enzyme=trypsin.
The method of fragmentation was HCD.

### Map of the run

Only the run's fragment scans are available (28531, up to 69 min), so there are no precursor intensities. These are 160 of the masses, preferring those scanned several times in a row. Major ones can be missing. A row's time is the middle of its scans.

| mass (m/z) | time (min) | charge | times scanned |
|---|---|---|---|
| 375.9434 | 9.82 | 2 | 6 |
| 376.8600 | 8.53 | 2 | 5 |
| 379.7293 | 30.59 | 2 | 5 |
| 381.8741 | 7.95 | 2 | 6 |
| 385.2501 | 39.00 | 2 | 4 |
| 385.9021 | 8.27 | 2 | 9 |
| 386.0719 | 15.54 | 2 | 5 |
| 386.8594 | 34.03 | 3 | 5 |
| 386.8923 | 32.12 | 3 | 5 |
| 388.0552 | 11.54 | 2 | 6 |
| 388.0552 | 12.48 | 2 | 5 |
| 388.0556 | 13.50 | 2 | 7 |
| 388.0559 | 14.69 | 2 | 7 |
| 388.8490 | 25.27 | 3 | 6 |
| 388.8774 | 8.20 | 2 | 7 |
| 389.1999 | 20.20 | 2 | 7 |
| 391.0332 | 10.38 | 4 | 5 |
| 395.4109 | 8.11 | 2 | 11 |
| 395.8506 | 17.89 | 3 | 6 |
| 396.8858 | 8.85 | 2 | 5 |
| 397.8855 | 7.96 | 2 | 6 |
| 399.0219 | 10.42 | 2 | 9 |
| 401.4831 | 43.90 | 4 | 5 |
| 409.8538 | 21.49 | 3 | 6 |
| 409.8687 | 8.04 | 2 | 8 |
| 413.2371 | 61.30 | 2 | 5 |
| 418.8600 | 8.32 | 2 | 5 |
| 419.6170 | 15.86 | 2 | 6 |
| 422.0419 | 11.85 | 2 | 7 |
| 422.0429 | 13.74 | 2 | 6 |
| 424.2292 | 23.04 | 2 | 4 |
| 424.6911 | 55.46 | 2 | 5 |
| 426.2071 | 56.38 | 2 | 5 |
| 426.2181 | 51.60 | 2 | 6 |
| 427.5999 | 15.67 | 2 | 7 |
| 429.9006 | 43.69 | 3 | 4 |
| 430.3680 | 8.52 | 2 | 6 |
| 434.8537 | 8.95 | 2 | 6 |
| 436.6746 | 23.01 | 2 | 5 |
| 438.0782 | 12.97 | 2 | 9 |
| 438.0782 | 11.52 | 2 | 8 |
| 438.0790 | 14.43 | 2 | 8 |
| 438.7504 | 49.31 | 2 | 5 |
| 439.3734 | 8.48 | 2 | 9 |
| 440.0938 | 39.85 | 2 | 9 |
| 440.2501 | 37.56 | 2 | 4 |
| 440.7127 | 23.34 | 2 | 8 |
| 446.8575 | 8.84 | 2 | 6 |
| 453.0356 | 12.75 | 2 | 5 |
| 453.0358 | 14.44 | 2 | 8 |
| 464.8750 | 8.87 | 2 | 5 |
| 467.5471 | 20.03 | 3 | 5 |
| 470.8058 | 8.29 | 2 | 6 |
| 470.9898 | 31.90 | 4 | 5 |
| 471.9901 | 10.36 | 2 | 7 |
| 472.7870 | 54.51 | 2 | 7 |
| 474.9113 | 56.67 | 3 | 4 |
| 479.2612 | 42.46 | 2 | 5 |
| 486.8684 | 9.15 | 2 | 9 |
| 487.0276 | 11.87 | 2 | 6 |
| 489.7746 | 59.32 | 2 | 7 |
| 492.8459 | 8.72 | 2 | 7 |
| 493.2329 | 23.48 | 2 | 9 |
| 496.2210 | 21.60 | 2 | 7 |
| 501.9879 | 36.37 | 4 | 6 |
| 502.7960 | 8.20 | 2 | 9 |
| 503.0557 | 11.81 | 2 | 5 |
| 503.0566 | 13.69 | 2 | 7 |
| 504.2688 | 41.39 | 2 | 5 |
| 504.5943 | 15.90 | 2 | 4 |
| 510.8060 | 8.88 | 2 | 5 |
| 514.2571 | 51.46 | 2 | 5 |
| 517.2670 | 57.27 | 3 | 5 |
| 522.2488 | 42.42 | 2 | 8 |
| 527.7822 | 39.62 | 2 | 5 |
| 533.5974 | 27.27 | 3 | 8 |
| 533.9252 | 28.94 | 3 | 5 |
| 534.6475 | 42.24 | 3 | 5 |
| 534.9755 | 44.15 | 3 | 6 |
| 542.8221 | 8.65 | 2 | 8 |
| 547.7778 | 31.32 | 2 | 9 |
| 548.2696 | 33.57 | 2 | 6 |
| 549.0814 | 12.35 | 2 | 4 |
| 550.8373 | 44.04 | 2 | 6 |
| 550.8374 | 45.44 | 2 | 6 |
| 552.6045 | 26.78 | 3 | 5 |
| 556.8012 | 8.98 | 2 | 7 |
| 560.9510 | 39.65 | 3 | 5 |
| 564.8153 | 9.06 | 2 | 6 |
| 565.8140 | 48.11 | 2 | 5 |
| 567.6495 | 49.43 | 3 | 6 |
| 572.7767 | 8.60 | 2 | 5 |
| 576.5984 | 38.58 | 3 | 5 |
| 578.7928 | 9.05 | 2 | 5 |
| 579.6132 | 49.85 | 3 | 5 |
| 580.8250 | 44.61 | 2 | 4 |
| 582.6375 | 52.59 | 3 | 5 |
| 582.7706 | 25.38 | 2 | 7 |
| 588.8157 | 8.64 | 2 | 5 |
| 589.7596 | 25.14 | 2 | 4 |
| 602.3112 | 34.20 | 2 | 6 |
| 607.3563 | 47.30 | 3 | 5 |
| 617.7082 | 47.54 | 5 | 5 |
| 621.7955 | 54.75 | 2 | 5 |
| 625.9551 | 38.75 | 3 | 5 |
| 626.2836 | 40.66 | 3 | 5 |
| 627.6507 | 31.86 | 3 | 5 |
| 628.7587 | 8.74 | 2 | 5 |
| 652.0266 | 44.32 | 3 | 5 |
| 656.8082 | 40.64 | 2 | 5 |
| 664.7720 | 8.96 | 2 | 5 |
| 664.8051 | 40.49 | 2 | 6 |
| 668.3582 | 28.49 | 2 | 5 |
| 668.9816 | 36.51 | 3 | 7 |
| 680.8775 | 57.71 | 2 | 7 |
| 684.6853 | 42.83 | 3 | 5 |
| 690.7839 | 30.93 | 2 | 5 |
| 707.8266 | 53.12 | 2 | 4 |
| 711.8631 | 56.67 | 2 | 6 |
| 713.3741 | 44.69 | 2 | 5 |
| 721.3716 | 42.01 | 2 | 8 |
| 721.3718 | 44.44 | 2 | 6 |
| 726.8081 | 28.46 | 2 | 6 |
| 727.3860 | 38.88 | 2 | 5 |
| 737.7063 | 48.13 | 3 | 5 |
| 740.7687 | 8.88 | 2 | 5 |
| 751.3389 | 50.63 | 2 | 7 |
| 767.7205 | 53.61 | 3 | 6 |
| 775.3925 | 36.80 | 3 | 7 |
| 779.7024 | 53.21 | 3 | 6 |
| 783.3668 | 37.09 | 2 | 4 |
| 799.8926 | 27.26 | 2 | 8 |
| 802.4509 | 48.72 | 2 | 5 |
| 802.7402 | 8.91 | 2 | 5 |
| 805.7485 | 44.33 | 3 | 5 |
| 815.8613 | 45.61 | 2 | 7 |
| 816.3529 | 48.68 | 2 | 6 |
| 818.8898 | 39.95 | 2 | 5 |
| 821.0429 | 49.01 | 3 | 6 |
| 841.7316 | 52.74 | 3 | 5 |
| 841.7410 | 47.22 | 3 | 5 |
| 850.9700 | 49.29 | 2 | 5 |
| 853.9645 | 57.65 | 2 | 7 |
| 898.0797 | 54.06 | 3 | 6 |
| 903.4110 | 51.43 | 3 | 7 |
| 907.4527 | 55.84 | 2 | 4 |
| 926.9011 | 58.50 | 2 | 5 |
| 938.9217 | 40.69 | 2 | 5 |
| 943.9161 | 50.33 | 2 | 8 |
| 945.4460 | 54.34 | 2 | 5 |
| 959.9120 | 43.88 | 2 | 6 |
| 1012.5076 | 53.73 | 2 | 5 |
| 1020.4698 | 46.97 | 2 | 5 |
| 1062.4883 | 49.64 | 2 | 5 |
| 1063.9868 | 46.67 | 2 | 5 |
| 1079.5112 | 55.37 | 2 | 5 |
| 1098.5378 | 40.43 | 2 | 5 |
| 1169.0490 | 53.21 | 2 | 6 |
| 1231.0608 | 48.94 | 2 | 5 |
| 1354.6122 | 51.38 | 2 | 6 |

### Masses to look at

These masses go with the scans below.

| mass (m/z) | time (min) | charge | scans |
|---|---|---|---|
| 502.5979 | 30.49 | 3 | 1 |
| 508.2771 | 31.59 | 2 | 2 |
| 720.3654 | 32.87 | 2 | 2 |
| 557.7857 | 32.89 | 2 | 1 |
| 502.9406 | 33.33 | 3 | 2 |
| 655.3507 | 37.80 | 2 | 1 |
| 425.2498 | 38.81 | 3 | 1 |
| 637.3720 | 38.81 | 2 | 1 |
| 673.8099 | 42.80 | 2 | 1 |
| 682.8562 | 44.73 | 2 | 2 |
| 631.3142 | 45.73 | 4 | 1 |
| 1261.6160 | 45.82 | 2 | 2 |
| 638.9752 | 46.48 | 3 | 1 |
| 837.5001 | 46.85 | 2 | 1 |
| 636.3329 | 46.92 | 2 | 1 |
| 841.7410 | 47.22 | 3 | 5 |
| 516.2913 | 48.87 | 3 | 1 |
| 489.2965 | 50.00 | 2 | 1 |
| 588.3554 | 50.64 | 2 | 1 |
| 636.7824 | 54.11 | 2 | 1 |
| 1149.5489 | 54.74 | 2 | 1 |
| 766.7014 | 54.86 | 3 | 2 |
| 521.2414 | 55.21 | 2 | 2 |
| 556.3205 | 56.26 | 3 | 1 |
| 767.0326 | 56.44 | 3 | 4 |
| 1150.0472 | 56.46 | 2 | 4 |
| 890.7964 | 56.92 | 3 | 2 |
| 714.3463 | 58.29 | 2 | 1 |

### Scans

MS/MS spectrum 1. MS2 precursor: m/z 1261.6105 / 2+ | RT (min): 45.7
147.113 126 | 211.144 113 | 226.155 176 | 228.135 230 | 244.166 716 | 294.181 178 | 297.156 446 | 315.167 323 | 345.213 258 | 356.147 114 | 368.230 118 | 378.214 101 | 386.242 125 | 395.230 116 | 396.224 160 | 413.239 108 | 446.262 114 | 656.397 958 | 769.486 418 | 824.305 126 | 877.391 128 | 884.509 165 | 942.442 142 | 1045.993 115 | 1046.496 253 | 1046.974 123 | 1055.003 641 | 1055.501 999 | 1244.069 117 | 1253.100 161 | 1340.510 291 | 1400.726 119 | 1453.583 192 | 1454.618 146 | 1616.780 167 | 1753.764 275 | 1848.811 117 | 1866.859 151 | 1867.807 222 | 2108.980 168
Leading candidate: LNSVPEEHTDDNSSIDLPLTTPK, 99%
Assignments: y1 = 147.113; int. LP = 211.144; y2-H2O = 226.155; b2 = 228.135; y2 = 244.166; b3-H2O = 297.156; b3 = 315.167; y3 = 345.213; int. PEE = 356.147; b4-H2O = 396.224; int. PLTT = 413.239; y4 = 446.262; y6 = 656.397; y7 = 769.486; y8 = 884.509; y19-H2O(2+) = 1045.993; y19-NH3(2+) = 1046.496; y19(2+) = 1055.003; y19(2+) M+1 = 1055.501; p-NH3(2+) = 1253.100; y13 = 1400.726; b16 = 1753.764; b17-H2O = 1848.811

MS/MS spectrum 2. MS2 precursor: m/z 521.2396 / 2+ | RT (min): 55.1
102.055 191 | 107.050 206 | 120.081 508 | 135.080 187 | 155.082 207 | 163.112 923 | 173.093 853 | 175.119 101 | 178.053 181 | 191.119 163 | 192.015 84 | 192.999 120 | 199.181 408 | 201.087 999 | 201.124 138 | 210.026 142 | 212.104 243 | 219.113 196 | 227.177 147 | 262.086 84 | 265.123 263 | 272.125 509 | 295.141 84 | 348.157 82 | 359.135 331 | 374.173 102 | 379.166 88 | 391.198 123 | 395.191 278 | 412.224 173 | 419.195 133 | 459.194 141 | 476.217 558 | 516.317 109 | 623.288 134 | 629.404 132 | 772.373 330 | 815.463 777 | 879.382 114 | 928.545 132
Leading candidate: AEAFFPNM[+15.9949]V, 99%
Assignments: immonium E = 102.055; immonium F = 120.081; a2 = 173.093; b2 = 201.087; y2-CH4SO = 201.124; y2 = 265.123; b3 = 272.125; int. EAF = 348.157; y3 = 379.166; a4 = 391.198; y4-CH4SO = 412.224; b4 = 419.195; y4-NH3 = 459.194; y4 = 476.217; y5 = 623.288

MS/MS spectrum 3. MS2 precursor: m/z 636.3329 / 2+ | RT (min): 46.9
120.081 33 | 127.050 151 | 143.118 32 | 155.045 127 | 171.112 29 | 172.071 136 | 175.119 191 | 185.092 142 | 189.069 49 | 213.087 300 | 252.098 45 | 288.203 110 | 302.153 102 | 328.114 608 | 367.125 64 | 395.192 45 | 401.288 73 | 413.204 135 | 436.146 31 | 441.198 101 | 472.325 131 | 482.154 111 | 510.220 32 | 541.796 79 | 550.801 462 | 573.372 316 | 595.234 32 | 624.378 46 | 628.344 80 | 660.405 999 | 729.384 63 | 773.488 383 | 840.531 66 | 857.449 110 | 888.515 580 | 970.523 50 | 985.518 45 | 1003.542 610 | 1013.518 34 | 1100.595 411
Leading candidate: GNPDDLSTAILR, 99%
Assignments: b2-NH3 = 155.045; b2 = 172.071; y1 = 175.119; int. PD-CO = 185.092; int. PD = 213.087; b3-NH3 = 252.098; y2 = 288.203; int. PDD = 328.114; b4-NH3 = 367.125; y3 = 401.288; int. PDDL = 441.198; y4 = 472.325; b5-NH3 = 482.154; y10-H2O(2+) = 541.796; y10(2+) = 550.801; y5 = 573.372; b6-NH3 = 595.234; y6 = 660.405; y7 = 773.488; y8 = 888.515; y9 = 1003.542; y10 = 1100.595

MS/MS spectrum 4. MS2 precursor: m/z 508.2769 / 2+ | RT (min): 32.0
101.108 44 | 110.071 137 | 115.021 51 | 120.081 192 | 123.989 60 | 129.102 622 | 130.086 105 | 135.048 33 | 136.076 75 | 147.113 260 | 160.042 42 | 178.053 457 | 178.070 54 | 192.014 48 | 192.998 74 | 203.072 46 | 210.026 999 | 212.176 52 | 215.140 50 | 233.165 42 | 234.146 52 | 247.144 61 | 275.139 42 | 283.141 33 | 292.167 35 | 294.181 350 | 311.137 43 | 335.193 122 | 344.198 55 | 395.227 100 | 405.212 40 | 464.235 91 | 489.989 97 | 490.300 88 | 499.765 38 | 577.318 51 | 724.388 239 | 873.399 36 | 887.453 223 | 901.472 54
Leading candidate: KYFIETSK, 99%
Assignments: a1 = 101.108; immonium F = 120.081; y1-H2O = 129.102; y1-NH3 = 130.086; immonium Y = 136.076; y1 = 147.113; y2 = 234.146; b2-NH3 = 275.139; b2 = 292.167; y3 = 335.193; y4 = 464.235; p-NH3(2+) = 499.765; y5 = 577.318; y6 = 724.388; y7 = 887.453

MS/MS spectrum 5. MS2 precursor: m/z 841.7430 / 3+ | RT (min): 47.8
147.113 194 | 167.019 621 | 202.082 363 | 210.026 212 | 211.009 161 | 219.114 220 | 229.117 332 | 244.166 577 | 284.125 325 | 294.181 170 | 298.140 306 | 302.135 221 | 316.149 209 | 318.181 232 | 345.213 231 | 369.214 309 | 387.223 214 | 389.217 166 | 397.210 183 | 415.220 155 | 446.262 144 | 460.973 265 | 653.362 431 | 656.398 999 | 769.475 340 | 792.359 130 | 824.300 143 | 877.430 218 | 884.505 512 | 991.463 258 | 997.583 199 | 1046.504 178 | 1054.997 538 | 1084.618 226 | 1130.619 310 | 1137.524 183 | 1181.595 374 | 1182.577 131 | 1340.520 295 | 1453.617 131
Compared with scan 1, this peptide measures about 1.00 Da heavier. Shared peaks include that scan's y1, y2, y3, y4, y6, y7, y8 and y19(2+).
Leading candidate: LN[+0.9840]SVPEEHTDDNSSIDLPLTTPK, 98%
Assignments: y1 = 147.113; int. NS = 202.082; b2 = 229.117; y2 = 244.166; int. N[+0.9840]SV-H2O = 284.125; b3-H2O = 298.140; int. N[+0.9840]SV = 302.135; b3 = 316.149; y3 = 345.213; a4 = 387.223; b4-H2O = 397.210; b4 = 415.220; y4 = 446.262; y6 = 656.398; y7 = 769.475; y16(2+) = 877.430; y8 = 884.505; y9 = 997.583; y19-NH3(2+) = 1046.504; y19(2+) = 1054.997; y10 = 1084.618

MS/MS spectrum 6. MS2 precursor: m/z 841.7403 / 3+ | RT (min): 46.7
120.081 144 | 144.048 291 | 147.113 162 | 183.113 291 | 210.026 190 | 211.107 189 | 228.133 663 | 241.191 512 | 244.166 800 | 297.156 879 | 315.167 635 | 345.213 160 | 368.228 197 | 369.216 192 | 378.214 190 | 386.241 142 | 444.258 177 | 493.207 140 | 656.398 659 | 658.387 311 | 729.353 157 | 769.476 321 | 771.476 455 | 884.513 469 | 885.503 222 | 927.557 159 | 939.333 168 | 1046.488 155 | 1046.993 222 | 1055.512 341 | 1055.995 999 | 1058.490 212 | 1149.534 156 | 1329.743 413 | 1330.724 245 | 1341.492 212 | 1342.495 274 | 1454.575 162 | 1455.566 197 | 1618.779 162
Same precursor as scan 5. A modification may sit on another residue here, which would move the fragments between the two sites. Shared peaks include that scan's y1, y2, y3, y6, y7 and y8.
Leading candidate: LNSVPEEHTDDN[+0.9840]SSIDLPLTTPK, 80%
Assignments: y1 = 147.113; b2-NH3 = 211.107; b2 = 228.133; y2 = 244.166; b3-H2O = 297.156; b3 = 315.167; y3 = 345.213; int. PEEH = 493.207; y6 = 656.398; y7 = 769.476; y8 = 884.513; y19-H2O(2+) = 1046.488; y19-NH3(2+) = 1046.993

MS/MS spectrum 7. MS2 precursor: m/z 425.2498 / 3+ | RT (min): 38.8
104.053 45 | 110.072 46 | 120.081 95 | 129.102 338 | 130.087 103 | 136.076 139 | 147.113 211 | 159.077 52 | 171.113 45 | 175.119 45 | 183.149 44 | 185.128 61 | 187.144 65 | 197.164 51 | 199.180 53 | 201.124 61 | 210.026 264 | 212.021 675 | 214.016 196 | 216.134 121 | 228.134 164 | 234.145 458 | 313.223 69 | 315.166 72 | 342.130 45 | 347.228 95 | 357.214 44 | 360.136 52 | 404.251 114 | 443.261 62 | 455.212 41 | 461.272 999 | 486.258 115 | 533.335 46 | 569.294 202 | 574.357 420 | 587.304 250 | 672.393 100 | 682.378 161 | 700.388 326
Leading candidate: KVEETLIGGLSK, 99%
Assignments: y1-H2O = 129.102; y1-NH3 = 130.087; y1 = 147.113; int. IG = 171.113; int. LS = 201.124; y2-H2O = 216.134; int. IGG = 228.134; y2 = 234.145; int. GGLS = 315.166; y3 = 347.228; b3 = 357.214; y4 = 404.251; y5-H2O = 443.261; y5 = 461.272; b4 = 486.258; b5-H2O = 569.294; y6 = 574.357; b5 = 587.304; a6 = 672.393; b6-H2O = 682.378; b6 = 700.388

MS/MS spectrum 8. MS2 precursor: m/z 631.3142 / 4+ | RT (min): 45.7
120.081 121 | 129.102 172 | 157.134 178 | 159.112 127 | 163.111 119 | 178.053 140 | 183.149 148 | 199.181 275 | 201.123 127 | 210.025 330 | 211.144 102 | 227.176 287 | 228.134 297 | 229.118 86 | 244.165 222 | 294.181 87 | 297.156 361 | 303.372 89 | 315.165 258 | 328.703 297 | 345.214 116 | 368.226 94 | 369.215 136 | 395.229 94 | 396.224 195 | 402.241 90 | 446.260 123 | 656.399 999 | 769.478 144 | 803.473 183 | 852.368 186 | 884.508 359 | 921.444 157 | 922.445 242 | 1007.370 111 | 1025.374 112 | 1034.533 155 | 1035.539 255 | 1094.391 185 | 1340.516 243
Same neutral mass as scan 1, in a different charge state and at about the same time. Shared peaks include scan 1's b2, b3, y2, y3, y4, y6, y7 and y8.
Leading candidate: LNSVPEEHTDDNSSIDLPLTTPK, 90%
Assignments: y1-H2O = 129.102; int. LP-CO = 183.149; int. SI = 201.123; int. LP = 211.144; b2 = 228.134; int. ID = 229.118; y2 = 244.165; b3-H2O = 297.156; b3 = 315.165; y6(2+) = 328.703; y3 = 345.214; b4-H2O = 396.224; y4 = 446.260; y6 = 656.399; y7 = 769.478; y8 = 884.508

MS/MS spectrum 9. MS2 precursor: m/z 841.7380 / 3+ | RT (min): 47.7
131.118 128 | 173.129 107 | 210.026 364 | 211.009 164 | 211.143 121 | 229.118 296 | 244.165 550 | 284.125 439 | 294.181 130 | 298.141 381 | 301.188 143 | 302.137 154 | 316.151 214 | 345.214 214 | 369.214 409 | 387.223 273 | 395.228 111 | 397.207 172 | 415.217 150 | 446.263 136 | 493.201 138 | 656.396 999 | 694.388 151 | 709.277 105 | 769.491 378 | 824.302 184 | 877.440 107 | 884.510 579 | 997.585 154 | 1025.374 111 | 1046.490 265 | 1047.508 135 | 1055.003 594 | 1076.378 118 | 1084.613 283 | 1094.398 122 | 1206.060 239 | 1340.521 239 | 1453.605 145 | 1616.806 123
Same precursor as scan 5 and at about the same time. Shared peaks include that scan's y4, y6, y7, y8, y9, y10, y16(2+) and y19(2+).
Leading candidate: LN[+0.9840]SVPEEHTDDNSSIDLPLTTPK, 98%
Assignments: int. LP = 211.143; b2 = 229.118; y2 = 244.165; int. N[+0.9840]SV-H2O = 284.125; b3-H2O = 298.141; int. N[+0.9840]SV = 302.137; b3 = 316.151; y3 = 345.214; a4 = 387.223; b4-H2O = 397.207; b4 = 415.217; y4 = 446.263; int. PEEH = 493.201; y6 = 656.396; int. PEEHTD = 709.277; y7 = 769.491; y16(2+) = 877.440; y8 = 884.510; y9 = 997.585; y19-NH3(2+) = 1046.490; y19(2+) = 1055.003; y10 = 1084.613; y15 = 1616.806

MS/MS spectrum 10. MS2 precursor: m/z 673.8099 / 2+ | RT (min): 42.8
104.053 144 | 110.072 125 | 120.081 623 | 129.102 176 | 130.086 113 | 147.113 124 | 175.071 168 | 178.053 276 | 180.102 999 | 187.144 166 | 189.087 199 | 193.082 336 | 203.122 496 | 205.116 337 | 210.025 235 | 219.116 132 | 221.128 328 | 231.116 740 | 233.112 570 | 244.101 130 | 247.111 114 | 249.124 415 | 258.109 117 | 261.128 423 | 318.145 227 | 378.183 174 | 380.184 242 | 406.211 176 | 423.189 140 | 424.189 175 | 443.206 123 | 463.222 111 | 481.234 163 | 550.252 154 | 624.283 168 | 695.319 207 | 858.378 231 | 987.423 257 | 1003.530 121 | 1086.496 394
Leading candidate: IM[+15.9949]VEYASMC[+57.0215]VK, 99%
Assignments: immonium M = 104.053; y1-H2O = 129.102; y1-NH3 = 130.086; y1 = 147.113; b2 = 261.128; y3 = 406.211; y5 = 624.283; y6 = 695.319; y7 = 858.378; y8 = 987.423; y9 = 1086.496

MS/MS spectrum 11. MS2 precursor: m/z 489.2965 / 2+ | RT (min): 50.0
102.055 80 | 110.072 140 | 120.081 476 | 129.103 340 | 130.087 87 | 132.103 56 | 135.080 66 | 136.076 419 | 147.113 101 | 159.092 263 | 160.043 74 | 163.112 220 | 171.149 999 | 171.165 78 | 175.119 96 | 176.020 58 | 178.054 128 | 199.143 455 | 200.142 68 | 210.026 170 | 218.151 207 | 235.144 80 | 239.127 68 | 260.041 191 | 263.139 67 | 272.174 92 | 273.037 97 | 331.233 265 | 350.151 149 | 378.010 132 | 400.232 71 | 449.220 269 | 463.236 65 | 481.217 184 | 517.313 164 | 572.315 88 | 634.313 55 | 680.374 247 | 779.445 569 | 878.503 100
Leading candidate: VVVYWLAK, 99%
Assignments: y1-H2O = 129.103; y1-NH3 = 130.087; immonium Y = 136.076; y1 = 147.113; immonium W = 159.092; a2 = 171.149; b2 = 199.143; y2 = 218.151; int. VY-CO = 235.144; int. VY = 263.139; y3 = 331.233; int. YW = 350.151; int. VYW = 449.220; int. YWL = 463.236; y4 = 517.313; y5 = 680.374; y6 = 779.445; y7 = 878.503

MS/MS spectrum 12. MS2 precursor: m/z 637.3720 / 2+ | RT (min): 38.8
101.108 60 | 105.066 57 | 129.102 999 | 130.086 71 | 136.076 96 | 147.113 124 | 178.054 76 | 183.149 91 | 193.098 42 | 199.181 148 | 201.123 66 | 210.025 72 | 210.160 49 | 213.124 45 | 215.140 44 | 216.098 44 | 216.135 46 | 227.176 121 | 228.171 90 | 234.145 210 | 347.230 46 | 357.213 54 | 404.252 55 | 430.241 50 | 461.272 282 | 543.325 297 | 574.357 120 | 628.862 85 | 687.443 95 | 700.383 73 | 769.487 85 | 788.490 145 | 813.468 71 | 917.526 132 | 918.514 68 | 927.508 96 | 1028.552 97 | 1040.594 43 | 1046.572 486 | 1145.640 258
Same neutral mass as scan 7, in a different charge state and at about the same time. Recurring here: that scan's b3, b6, y1, y2, y3, y4, y5 and y6.
Leading candidate: KVEETLIGGLSK, 99%
Assignments: a1 = 101.108; y1-H2O = 129.102; y1-NH3 = 130.086; y1 = 147.113; int. LI-CO = 199.181; int. LS = 201.123; b2-H2O = 210.160; int. TL = 215.140; y2-H2O = 216.135; int. LI = 227.176; b2 = 228.171; y2 = 234.145; y3 = 347.230; b3 = 357.213; y4 = 404.252; y5 = 461.272; y6 = 574.357; p-NH3(2+) = 628.862; y7 = 687.443; b6 = 700.383; y8 = 788.490; b7 = 813.468; y9 = 917.526; b9 = 927.508; y10-H2O = 1028.552; b10 = 1040.594; y10 = 1046.572; y11 = 1145.640

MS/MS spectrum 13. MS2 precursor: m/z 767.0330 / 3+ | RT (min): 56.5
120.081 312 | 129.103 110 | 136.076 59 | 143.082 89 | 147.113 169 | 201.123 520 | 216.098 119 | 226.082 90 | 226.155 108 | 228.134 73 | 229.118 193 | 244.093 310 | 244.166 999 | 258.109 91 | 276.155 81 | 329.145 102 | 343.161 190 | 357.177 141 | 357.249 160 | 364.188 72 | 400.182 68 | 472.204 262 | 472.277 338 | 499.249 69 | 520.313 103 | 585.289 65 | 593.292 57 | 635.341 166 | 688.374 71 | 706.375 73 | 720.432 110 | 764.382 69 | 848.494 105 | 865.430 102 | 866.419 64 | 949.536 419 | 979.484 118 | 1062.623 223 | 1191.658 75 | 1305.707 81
Leading candidate: AAADAVQIFGGN[+0.9840]GFNTEYPVEK, 85%
Assignments: immonium F = 120.081; y1-H2O = 129.103; immonium Y = 136.076; b2 = 143.082; y1 = 147.113; int. AAD = 258.109; y2 = 276.155; b4 = 329.145; int. ADAV = 357.177; b5 = 400.182; y4 = 472.277; b6 = 499.249; y5 = 635.341; y6 = 764.382; y7 = 865.430; y8 = 979.484

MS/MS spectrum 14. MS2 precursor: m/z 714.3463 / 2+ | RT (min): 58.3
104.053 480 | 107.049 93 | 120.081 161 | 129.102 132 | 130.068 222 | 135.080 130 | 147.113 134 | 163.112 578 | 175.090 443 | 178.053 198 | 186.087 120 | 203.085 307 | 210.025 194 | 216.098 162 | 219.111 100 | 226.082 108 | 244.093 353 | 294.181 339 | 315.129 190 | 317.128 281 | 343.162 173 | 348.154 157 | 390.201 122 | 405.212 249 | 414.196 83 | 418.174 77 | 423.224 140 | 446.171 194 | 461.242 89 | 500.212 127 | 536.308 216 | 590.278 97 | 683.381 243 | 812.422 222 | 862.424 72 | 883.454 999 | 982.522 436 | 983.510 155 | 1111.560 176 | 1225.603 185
Leading candidate: MANEVAEFLEFK, 99%
Assignments: immonium M = 104.053; immonium F = 120.081; y1-H2O = 129.102; y1 = 147.113; a2 = 175.090; int. AN = 186.087; b2 = 203.085; int. NE-CO = 216.098; int. NE-H2O = 226.082; int. NE = 244.093; y2 = 294.181; int. ANE = 315.129; b3 = 317.128; int. NEV = 343.162; int. AEF = 348.154; int. EFL = 390.201; y3-H2O = 405.212; int. ANEV = 414.196; a4 = 418.174; y3 = 423.224; b4 = 446.171; int. AEFL = 461.242; y4 = 536.308; y5 = 683.381; y6 = 812.422; y7 = 883.454; y8 = 982.522; y9 = 1111.560; y10 = 1225.603

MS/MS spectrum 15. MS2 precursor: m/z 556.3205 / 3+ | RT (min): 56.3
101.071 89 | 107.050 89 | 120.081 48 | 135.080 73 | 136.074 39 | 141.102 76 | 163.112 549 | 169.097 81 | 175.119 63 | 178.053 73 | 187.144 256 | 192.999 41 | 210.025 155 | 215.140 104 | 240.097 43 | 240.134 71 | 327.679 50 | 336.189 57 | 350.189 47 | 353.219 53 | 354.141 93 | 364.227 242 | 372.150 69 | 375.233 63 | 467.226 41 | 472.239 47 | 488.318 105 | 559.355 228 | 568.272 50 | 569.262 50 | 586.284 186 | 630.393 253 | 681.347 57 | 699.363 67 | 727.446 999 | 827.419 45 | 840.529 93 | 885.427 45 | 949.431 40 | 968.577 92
Leading candidate: TIEQNIQLPAALLSR, 99%
Assignments: immonium Q = 101.071; int. PA-CO = 141.102; int. PA = 169.097; y1 = 175.119; a2 = 187.144; b2 = 215.140; int. PAA = 240.134; int. LPAA = 353.219; int. EQN-H2O = 354.141; y7(2+) = 364.227; int. EQN = 372.150; y3 = 375.233; b4 = 472.239; y4 = 488.318; y5 = 559.355; b5-H2O = 568.272; b5-NH3 = 569.262; b5 = 586.284; y6 = 630.393; b6-H2O = 681.347; b6 = 699.363; y7 = 727.446; b7 = 827.419; y8 = 840.529; y9 = 968.577

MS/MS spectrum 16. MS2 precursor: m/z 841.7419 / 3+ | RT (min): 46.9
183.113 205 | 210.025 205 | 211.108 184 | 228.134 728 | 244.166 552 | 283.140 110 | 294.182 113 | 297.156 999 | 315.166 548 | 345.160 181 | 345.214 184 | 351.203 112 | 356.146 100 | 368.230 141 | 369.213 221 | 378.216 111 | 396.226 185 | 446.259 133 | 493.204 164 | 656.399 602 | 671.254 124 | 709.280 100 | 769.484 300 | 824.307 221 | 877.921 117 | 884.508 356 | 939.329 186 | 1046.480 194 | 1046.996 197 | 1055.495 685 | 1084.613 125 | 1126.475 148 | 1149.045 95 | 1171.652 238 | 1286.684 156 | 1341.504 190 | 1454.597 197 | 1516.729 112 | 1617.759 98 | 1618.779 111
Same precursor as scan 5. A modification may sit on another residue here, which would move the fragments between the two sites. The peaks in common include that scan's y2, y3, y4, y6, y7, y8 and y10.
Leading candidate: LNSVPEEHTDDN[+0.9840]SSIDLPLTTPK, 98%
Assignments: b2-NH3 = 211.108; b2 = 228.134; y2 = 244.166; b3-H2O = 297.156; b3 = 315.166; y3 = 345.214; int. PEE = 356.146; b4-H2O = 396.226; y4 = 446.259; int. PEEH = 493.204; y6 = 656.399; int. PEEHTD = 709.280; y7 = 769.484; y16(2+) = 877.921; y8 = 884.508; y19-H2O(2+) = 1046.480; y19-NH3(2+) = 1046.996; y19(2+) = 1055.495; y10 = 1084.613; y11 = 1171.652; y12 = 1286.684; y14 = 1516.729; y15 = 1617.759

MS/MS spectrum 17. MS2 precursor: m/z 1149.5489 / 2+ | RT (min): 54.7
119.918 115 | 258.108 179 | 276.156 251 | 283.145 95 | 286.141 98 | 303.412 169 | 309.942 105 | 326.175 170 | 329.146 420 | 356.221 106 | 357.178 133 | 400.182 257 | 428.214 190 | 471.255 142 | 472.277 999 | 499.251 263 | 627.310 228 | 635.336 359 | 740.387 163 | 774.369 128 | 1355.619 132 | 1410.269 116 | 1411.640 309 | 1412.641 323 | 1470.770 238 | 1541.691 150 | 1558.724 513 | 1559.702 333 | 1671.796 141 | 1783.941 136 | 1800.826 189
Compared with scan 13, the neutral mass is about 0.99 Da lighter. Shared peaks include that scan's b4, b5, b6, y2, y4 and y5.
Leading candidate: AAADAVQIFGGNGFNTEYPVEK, 90%
Assignments: int. AAD = 258.108; y2 = 276.156; int. DAV = 286.141; b4 = 329.146; int. ADAV = 357.178; b5 = 400.182; a6 = 471.255; y4 = 472.277; b6 = 499.251; b7 = 627.310; y5 = 635.336; b8 = 740.387; y13 = 1411.640; y13 M+1 = 1412.641; y14-NH3 = 1541.691; y14 = 1558.724; y15 = 1671.796

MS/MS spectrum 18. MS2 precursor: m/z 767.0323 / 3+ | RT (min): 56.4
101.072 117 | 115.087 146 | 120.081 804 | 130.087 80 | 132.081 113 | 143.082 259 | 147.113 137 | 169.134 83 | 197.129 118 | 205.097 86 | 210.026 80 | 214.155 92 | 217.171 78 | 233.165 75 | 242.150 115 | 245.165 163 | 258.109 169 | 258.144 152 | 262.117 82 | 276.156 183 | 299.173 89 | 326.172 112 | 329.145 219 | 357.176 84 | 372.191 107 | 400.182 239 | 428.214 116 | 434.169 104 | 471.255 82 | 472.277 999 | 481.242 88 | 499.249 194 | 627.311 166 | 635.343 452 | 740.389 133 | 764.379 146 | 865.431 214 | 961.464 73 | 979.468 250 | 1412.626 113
Same precursor as scan 13 and at about the same time. Recurring here: scan 13's b6, y1, y2, y4, y5, y6, y7 and y8.
Leading candidate: AAADAVQIFGGN[+0.9840]GFNTEYPVEK, 90%
Assignments: immonium Q = 101.072; a2 = 115.087; immonium F = 120.081; y1-NH3 = 130.087; b2 = 143.082; y1 = 147.113; int. PV-CO = 169.134; int. PV = 197.129; int. FG = 205.097; int. QI-CO = 214.155; int. QI = 242.150; int. AAD = 258.109; y2-H2O = 258.144; int. FN = 262.117; y2 = 276.156; int. AVQ = 299.173; int. PVE = 326.172; b4 = 329.145; int. ADAV = 357.176; b5 = 400.182; int. N[+0.9840]GFN = 434.169; a6 = 471.255; y4 = 472.277; b6-H2O = 481.242; b6 = 499.249; b7 = 627.311; y5 = 635.343; b8 = 740.389; y6 = 764.379; y7 = 865.431; y8-H2O = 961.464; y8 = 979.468; y13 = 1412.626

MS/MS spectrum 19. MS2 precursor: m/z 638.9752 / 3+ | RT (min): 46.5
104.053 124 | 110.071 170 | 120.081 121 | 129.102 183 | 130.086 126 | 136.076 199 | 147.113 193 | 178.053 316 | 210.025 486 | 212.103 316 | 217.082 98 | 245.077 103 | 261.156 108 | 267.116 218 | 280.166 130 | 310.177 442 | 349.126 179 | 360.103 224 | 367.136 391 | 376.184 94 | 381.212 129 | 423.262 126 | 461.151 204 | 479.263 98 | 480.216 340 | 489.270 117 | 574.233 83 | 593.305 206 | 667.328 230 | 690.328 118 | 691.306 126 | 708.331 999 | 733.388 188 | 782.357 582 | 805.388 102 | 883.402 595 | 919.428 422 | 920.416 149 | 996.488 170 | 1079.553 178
Leading candidate: NDHILDPNLTDEDIYK, 99%
Assignments: immonium H = 110.071; y1-H2O = 129.102; y1-NH3 = 130.086; immonium Y = 136.076; y1 = 147.113; int. PN = 212.103; int. TD = 217.082; int. DE = 245.077; y2 = 310.177; b3-H2O = 349.126; int. DED = 360.103; b3 = 367.136; y3 = 423.262; int. TDED = 461.151; int. DHIL = 479.263; b4 = 480.216; b5 = 593.305; y5 = 667.328; b6-NH3 = 691.306; b6 = 708.331; y6 = 782.357; b7 = 805.388; y7 = 883.402; b8 = 919.428; y8 = 996.488

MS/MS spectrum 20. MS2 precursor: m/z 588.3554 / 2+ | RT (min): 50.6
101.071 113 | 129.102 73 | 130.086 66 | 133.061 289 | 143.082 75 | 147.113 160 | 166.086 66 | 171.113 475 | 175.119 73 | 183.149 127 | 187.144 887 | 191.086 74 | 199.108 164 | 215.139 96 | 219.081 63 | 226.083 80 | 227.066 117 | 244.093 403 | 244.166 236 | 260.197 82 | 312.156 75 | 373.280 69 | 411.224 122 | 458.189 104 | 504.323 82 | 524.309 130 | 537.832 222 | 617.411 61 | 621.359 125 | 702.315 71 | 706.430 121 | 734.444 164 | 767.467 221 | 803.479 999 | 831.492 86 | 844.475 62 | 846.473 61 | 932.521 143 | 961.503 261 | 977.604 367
Leading candidate: TPPLPDVVLPK, 99%
Assignments: y1-H2O = 129.102; y1-NH3 = 130.086; y1 = 147.113; a2 = 171.113; b2 = 199.108; y2 = 244.166; int. PDV = 312.156; int. PDVV = 411.224; int. PDVVL = 524.309; y10(2+) = 537.832; int. PLPDVV = 621.359; y7 = 767.467; y9 = 977.604

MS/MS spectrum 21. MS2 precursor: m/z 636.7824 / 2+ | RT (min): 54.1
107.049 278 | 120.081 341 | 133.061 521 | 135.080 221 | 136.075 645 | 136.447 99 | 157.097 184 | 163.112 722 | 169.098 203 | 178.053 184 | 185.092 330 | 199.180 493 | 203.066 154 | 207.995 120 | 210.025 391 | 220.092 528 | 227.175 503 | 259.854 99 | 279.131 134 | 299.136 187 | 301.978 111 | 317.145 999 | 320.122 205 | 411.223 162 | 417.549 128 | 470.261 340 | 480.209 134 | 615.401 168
Leading candidate: ILFGDSC[+57.0215]YPSN, 99%
Assignments: immonium F = 120.081; y1 = 133.061; immonium Y = 136.075; int. PS-CO = 157.097; int. PS = 185.092; a2 = 199.180; y2-NH3 = 203.066; y2 = 220.092; b2 = 227.175; y3-H2O = 299.136; y3 = 317.145; int. FGD = 320.122; y4 = 480.209

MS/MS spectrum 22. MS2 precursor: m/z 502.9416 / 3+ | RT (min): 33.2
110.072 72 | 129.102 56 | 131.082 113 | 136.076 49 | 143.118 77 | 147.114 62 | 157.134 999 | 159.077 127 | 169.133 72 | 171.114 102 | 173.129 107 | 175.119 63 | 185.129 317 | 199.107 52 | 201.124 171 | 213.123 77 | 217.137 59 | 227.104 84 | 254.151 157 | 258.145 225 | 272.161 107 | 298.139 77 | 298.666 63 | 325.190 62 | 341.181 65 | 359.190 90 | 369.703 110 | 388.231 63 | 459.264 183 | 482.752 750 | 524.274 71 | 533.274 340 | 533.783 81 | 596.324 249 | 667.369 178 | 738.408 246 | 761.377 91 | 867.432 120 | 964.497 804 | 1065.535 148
Leading candidate: AISAVTPEAAHAAAAR, 90%
Assignments: immonium H = 110.072; int. SA-CO = 131.082; int. AV-CO = 143.118; a2 = 157.134; int. SA = 159.077; int. AV = 171.114; int. IS-CO = 173.129; y1 = 175.119; b2 = 185.129; int. TP = 199.107; int. IS = 201.124; int. PE = 227.104; b3-H2O = 254.151; int. SAV = 258.145; b3 = 272.161; int. PEA = 298.139; y6(2+) = 298.666; b4-H2O = 325.190; int. SAVT = 359.190; y8(2+) = 369.703; y4 = 388.231; y5 = 459.264; y10(2+) = 482.752; y11-H2O(2+) = 524.274; y11(2+) = 533.274; y6 = 596.324; y7 = 667.369; y8 = 738.408; y9 = 867.432; y10 = 964.497; y11 = 1065.535

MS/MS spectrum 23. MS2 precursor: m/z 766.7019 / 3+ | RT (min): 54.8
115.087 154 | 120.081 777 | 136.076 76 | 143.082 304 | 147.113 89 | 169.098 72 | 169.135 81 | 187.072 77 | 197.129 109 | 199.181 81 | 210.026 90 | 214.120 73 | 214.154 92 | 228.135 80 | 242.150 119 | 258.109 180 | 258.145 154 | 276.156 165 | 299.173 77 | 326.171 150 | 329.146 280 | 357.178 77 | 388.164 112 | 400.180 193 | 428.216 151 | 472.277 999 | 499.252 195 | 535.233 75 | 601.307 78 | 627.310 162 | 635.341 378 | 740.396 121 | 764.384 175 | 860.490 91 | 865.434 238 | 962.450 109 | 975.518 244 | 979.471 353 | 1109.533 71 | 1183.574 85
The same neutral mass as scan 17, at another charge and at about the same time. Shared peaks include that scan's b4, b5, b6, b7, b8, y2, y4 and y5.
Leading candidate: AAADAVQIFGGNGFNTEYPVEK, 90%
Assignments: a2 = 115.087; immonium F = 120.081; immonium Y = 136.076; b2 = 143.082; y1 = 147.113; int. PV-CO = 169.135; int. AD = 187.072; int. PV = 197.129; b3 = 214.120; int. QI-CO = 214.154; int. VQ = 228.135; int. QI = 242.150; int. AAD = 258.109; y2-H2O = 258.145; y2 = 276.156; int. AVQ = 299.173; int. PVE = 326.171; b4 = 329.146; int. ADAV = 357.178; b5 = 400.180; y4 = 472.277; b6 = 499.252; b7 = 627.310; y5 = 635.341; b8 = 740.396; y6 = 764.384; y7 = 865.434; y8-NH3 = 962.450; y8 = 979.471; y10 = 1183.574

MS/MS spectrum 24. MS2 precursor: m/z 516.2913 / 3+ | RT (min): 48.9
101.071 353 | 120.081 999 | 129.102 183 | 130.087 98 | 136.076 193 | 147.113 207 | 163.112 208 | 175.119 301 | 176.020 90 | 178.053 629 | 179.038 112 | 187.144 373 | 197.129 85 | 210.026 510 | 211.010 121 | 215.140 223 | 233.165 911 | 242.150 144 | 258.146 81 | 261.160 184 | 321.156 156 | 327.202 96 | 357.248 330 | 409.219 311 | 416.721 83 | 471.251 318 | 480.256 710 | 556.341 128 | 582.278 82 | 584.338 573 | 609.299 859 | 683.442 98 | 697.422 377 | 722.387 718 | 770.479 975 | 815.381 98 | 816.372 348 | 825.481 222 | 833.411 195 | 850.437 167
Leading candidate: KENVLLQLEAAYR, 99%
Assignments: immonium Q = 101.071; immonium Y = 136.076; y1 = 175.119; int. LQ = 242.150; b2 = 258.146; y2-NH3 = 321.156; int. NVL = 327.202; y3 = 409.219; y7-H2O(2+) = 416.721; b4 = 471.251; y4 = 480.256; a5 = 556.341; b5 = 584.338; y5 = 609.299; b6 = 697.422; y6 = 722.387; b7 = 825.481; y7-NH3 = 833.411; y7 = 850.437

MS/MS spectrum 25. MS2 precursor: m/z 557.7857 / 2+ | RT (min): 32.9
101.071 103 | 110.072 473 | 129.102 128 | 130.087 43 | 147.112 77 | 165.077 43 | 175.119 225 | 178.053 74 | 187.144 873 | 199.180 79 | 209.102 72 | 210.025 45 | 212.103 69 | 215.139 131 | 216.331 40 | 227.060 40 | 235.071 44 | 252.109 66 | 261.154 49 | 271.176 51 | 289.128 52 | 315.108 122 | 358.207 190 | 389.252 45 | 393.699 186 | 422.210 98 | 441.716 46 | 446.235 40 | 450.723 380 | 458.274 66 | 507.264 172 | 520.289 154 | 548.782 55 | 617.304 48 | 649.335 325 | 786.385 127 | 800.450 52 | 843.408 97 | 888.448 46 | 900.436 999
Leading candidate: TLGGHEMTLR, 99%
Assignments: immonium H = 110.072; y1 = 175.119; a2 = 187.144; b2 = 215.139; int. GGH = 252.109; y2-NH3 = 271.176; y3 = 389.252; y6(2+) = 393.699; y7(2+) = 422.210; y8-H2O(2+) = 441.716; y8(2+) = 450.723; y9(2+) = 507.264; y4 = 520.289; p-H2O(2+) = 548.782; y5 = 649.335; y6 = 786.385; y7 = 843.408; y8 = 900.436

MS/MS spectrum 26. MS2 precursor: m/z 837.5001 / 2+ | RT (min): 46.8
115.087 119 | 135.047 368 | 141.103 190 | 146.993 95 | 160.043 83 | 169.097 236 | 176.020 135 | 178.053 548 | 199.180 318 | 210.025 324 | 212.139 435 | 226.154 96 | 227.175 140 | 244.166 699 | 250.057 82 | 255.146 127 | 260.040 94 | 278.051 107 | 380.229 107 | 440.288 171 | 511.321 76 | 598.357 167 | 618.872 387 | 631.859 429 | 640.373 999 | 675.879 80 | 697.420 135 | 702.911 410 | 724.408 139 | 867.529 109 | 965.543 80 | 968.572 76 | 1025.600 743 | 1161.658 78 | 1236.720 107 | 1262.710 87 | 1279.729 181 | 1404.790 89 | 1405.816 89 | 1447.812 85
Leading candidate: LIPAPR[+0.9840]GTGIVSAPVPK, 90%
Assignments: int. PA-CO = 141.103; int. PA = 169.097; a2 = 199.180; y2-H2O = 226.154; b2 = 227.175; y2 = 244.166; int. PR[+0.9840] = 255.146; y4 = 440.288; y5 = 511.321; y6 = 598.357; y13-NH3(2+) = 631.859; y13(2+) = 640.373; y14(2+) = 675.879; y7 = 697.420; y15(2+) = 724.408; y9 = 867.529; y10 = 968.572; y11 = 1025.600; y13-NH3 = 1262.710; y13 = 1279.729; y15 = 1447.812

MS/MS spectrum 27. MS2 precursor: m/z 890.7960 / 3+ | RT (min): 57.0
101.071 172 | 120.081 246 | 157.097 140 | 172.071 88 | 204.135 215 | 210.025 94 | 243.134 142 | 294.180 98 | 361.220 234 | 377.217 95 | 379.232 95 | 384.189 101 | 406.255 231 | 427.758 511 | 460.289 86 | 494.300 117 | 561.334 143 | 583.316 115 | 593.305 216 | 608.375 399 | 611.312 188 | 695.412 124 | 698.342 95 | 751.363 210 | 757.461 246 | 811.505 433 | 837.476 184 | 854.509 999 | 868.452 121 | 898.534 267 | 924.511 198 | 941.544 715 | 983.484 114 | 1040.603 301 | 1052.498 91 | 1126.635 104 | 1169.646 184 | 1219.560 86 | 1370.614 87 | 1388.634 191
Leading candidate: GPQTGGISGLDSFGNLEVSPPVTVR[+0.9840]GK, 90%
Assignments: immonium Q = 101.071; immonium F = 120.081; int. GN = 172.071; y2 = 204.135; int. LE = 243.134; int. PPV = 294.180; y3 = 361.220; y7(2+) = 379.232; b4 = 384.189; y8(2+) = 427.758; y4 = 460.289; int. PPVTV = 494.300; y5 = 561.334; a7 = 583.316; b7-H2O = 593.305; b7 = 611.312; b8 = 698.342; y7 = 757.461; y8-NH3 = 837.476; y8 = 854.509; b10 = 868.452; y9-NH3 = 924.511; y9 = 941.544; b11 = 983.484; y10 = 1040.603; b12-H2O = 1052.498; y11 = 1169.646; b15-H2O = 1370.614; b15 = 1388.634

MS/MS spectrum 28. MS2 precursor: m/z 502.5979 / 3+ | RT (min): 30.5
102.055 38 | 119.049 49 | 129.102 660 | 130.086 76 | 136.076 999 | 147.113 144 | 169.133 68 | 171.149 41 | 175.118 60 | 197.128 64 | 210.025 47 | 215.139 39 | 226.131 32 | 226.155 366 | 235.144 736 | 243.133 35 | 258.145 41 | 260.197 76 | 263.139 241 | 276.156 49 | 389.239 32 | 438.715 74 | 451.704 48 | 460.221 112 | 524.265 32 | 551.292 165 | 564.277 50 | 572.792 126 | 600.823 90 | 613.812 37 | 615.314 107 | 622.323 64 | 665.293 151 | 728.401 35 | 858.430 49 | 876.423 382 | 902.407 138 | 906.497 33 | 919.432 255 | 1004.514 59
Leading candidate: YVVPKPR[+0.9840]EQC[+57.0215]TK, 85%
Assignments: immonium E = 102.055; y1-H2O = 129.102; y1-NH3 = 130.086; immonium Y = 136.076; y1 = 147.113; int. VP-CO = 169.133; int. VP = 197.128; int. PK = 226.155; a2 = 235.144; b2 = 263.139; y7-NH3(2+) = 451.704; y7(2+) = 460.221; y8(2+) = 524.265; y9-NH3(2+) = 564.277; y9(2+) = 572.792; y10-NH3(2+) = 613.812; y10(2+) = 622.323; y5 = 665.293; y7-NH3 = 902.407; y7 = 919.432

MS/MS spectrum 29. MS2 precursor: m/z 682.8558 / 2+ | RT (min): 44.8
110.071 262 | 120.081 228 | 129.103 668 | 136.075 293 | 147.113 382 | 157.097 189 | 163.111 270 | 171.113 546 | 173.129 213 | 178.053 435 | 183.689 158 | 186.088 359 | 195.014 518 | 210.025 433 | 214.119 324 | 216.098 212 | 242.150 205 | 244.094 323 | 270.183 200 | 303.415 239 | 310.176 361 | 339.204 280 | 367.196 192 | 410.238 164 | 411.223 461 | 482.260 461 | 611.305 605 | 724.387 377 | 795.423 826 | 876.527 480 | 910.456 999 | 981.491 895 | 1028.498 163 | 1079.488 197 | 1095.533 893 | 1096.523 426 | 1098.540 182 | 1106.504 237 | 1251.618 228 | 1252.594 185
Leading candidate: LGVNADAIEATYK, 99%
Assignments: y1-H2O = 129.103; immonium Y = 136.075; y1 = 147.113; int. GV = 157.097; b2 = 171.113; int. NA = 186.088; int. VN = 214.119; b3 = 270.183; y2 = 310.176; b4-NH3 = 367.196; y3 = 411.223; y4 = 482.260; y5 = 611.305; y6 = 724.387; y7 = 795.423; y8 = 910.456; y9 = 981.491; y10 = 1095.533; y12 = 1251.618

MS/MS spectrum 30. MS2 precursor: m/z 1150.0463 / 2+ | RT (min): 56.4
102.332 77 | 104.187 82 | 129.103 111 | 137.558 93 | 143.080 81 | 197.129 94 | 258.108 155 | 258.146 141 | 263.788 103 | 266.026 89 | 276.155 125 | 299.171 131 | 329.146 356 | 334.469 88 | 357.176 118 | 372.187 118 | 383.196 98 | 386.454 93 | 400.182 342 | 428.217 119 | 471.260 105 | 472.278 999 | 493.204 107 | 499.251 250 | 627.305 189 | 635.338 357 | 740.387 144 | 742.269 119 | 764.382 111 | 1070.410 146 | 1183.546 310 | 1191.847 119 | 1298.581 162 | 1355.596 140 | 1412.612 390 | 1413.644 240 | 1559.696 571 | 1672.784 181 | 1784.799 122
Same neutral mass as scan 13, at another charge and at about the same time. Recurring here: that scan's b2, b4, b5, b6, y2, y4, y5 and y6.
Leading candidate: AAADAVQIFGGN[+0.9840]GFNTEYPVEK, 95%
Assignments: y1-H2O = 129.103; b2 = 143.080; int. PV = 197.129; int. AAD = 258.108; y2-H2O = 258.146; y2 = 276.155; int. AVQ = 299.171; b4 = 329.146; int. ADAV = 357.176; a5 = 372.187; b5 = 400.182; y4 = 472.278; b6 = 499.251; b7 = 627.305; y5 = 635.338; b8 = 740.387; y6 = 764.382; y10 = 1183.546; y11 = 1298.581; y12 = 1355.596; y13 = 1412.612; y14 = 1559.696; y15 = 1672.784

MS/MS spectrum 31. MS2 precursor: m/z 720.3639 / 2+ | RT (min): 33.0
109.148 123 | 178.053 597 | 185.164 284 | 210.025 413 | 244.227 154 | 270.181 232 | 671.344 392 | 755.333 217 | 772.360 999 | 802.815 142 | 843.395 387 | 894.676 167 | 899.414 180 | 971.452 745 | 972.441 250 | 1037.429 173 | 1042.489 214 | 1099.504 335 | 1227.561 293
Leading candidate: VLGAGAGAAPGQDAER, 90%
Assignments: a2 = 185.164; b3 = 270.181; y7-NH3 = 755.333; y7 = 772.360; y8 = 843.395; y10 = 971.452; y11 = 1042.489; y12 = 1099.504; y14 = 1227.561

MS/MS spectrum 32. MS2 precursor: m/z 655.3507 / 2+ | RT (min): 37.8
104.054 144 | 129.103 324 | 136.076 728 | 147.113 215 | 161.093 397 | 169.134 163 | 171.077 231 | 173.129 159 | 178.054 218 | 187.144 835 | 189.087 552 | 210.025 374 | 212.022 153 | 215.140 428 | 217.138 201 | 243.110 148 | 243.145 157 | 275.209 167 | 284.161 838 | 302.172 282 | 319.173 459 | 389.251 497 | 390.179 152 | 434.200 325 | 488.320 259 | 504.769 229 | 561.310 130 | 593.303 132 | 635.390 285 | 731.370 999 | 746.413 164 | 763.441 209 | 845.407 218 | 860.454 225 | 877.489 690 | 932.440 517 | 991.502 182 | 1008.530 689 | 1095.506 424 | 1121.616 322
Leading candidate: TSLMNQFVNKK, 99%
Assignments: immonium M = 104.054; y1-H2O = 129.103; y1 = 147.113; a2 = 161.093; b2-H2O = 171.077; b2 = 189.087; int. NQ = 243.110; int. NK = 243.145; y2 = 275.209; b3-H2O = 284.161; b3 = 302.172; y3 = 389.251; int. NQF = 390.179; y4 = 488.320; y8(2+) = 504.769; y9(2+) = 561.310; y5 = 635.390; y6-NH3 = 746.413; y6 = 763.441; y7 = 877.489; y8-NH3 = 991.502; y8 = 1008.530; y9 = 1121.616

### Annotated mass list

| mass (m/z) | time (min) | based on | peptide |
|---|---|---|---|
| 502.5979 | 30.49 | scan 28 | YVVPKPR[+0.9840]EQC[+57.0215]TK |
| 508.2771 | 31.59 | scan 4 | KYFIETSK |
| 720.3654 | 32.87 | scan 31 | VLGAGAGAAPGQDAER |
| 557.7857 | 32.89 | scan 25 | TLGGHEMTLR |
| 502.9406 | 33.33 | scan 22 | AISAVTPEAAHAAAAR |
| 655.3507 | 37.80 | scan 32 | TSLMNQFVNKK |
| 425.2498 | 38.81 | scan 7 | KVEETLIGGLSK |
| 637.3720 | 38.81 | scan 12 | KVEETLIGGLSK |
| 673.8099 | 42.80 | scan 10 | IM[+15.9949]VEYASMC[+57.0215]VK |
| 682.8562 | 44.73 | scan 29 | LGVNADAIEATYK |
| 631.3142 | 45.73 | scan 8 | LNSVPEEHTDDNSSIDLPLTTPK |
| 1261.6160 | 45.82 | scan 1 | LNSVPEEHTDDNSSIDLPLTTPK |
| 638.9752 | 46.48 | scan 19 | NDHILDPNLTDEDIYK |
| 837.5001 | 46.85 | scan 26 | LIPAPR[+0.9840]GTGIVSAPVPK |
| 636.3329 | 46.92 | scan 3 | GNPDDLSTAILR |
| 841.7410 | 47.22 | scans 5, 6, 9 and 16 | LNSVPEEHTDDN[+0.9840]SSIDLPLTTPK |
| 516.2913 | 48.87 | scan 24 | KENVLLQLEAAYR |
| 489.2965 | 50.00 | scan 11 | VVVYWLAK |
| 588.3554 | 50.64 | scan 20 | TPPLPDVVLPK |
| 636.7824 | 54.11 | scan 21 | ILFGDSC[+57.0215]YPSN |
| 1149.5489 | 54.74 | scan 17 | AAADAVQIFGGNGFNTEYPVEK |
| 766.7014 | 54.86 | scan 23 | AAADAVQIFGGNGFNTEYPVEK |
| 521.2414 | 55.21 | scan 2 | AEAFFPNM[+15.9949]V |
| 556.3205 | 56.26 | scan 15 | TIEQNIQLPAALLSR |
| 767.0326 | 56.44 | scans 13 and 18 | AAADAVQIFGGN[+0.9840]GFNTEYPVEK |
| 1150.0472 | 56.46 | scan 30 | AAADAVQIFGGN[+0.9840]GFNTEYPVEK |
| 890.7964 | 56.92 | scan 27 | GPQTGGISGLDSFGNLEVSPPVTVR[+0.9840]GK |
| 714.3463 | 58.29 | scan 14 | MANEVAEFLEFK |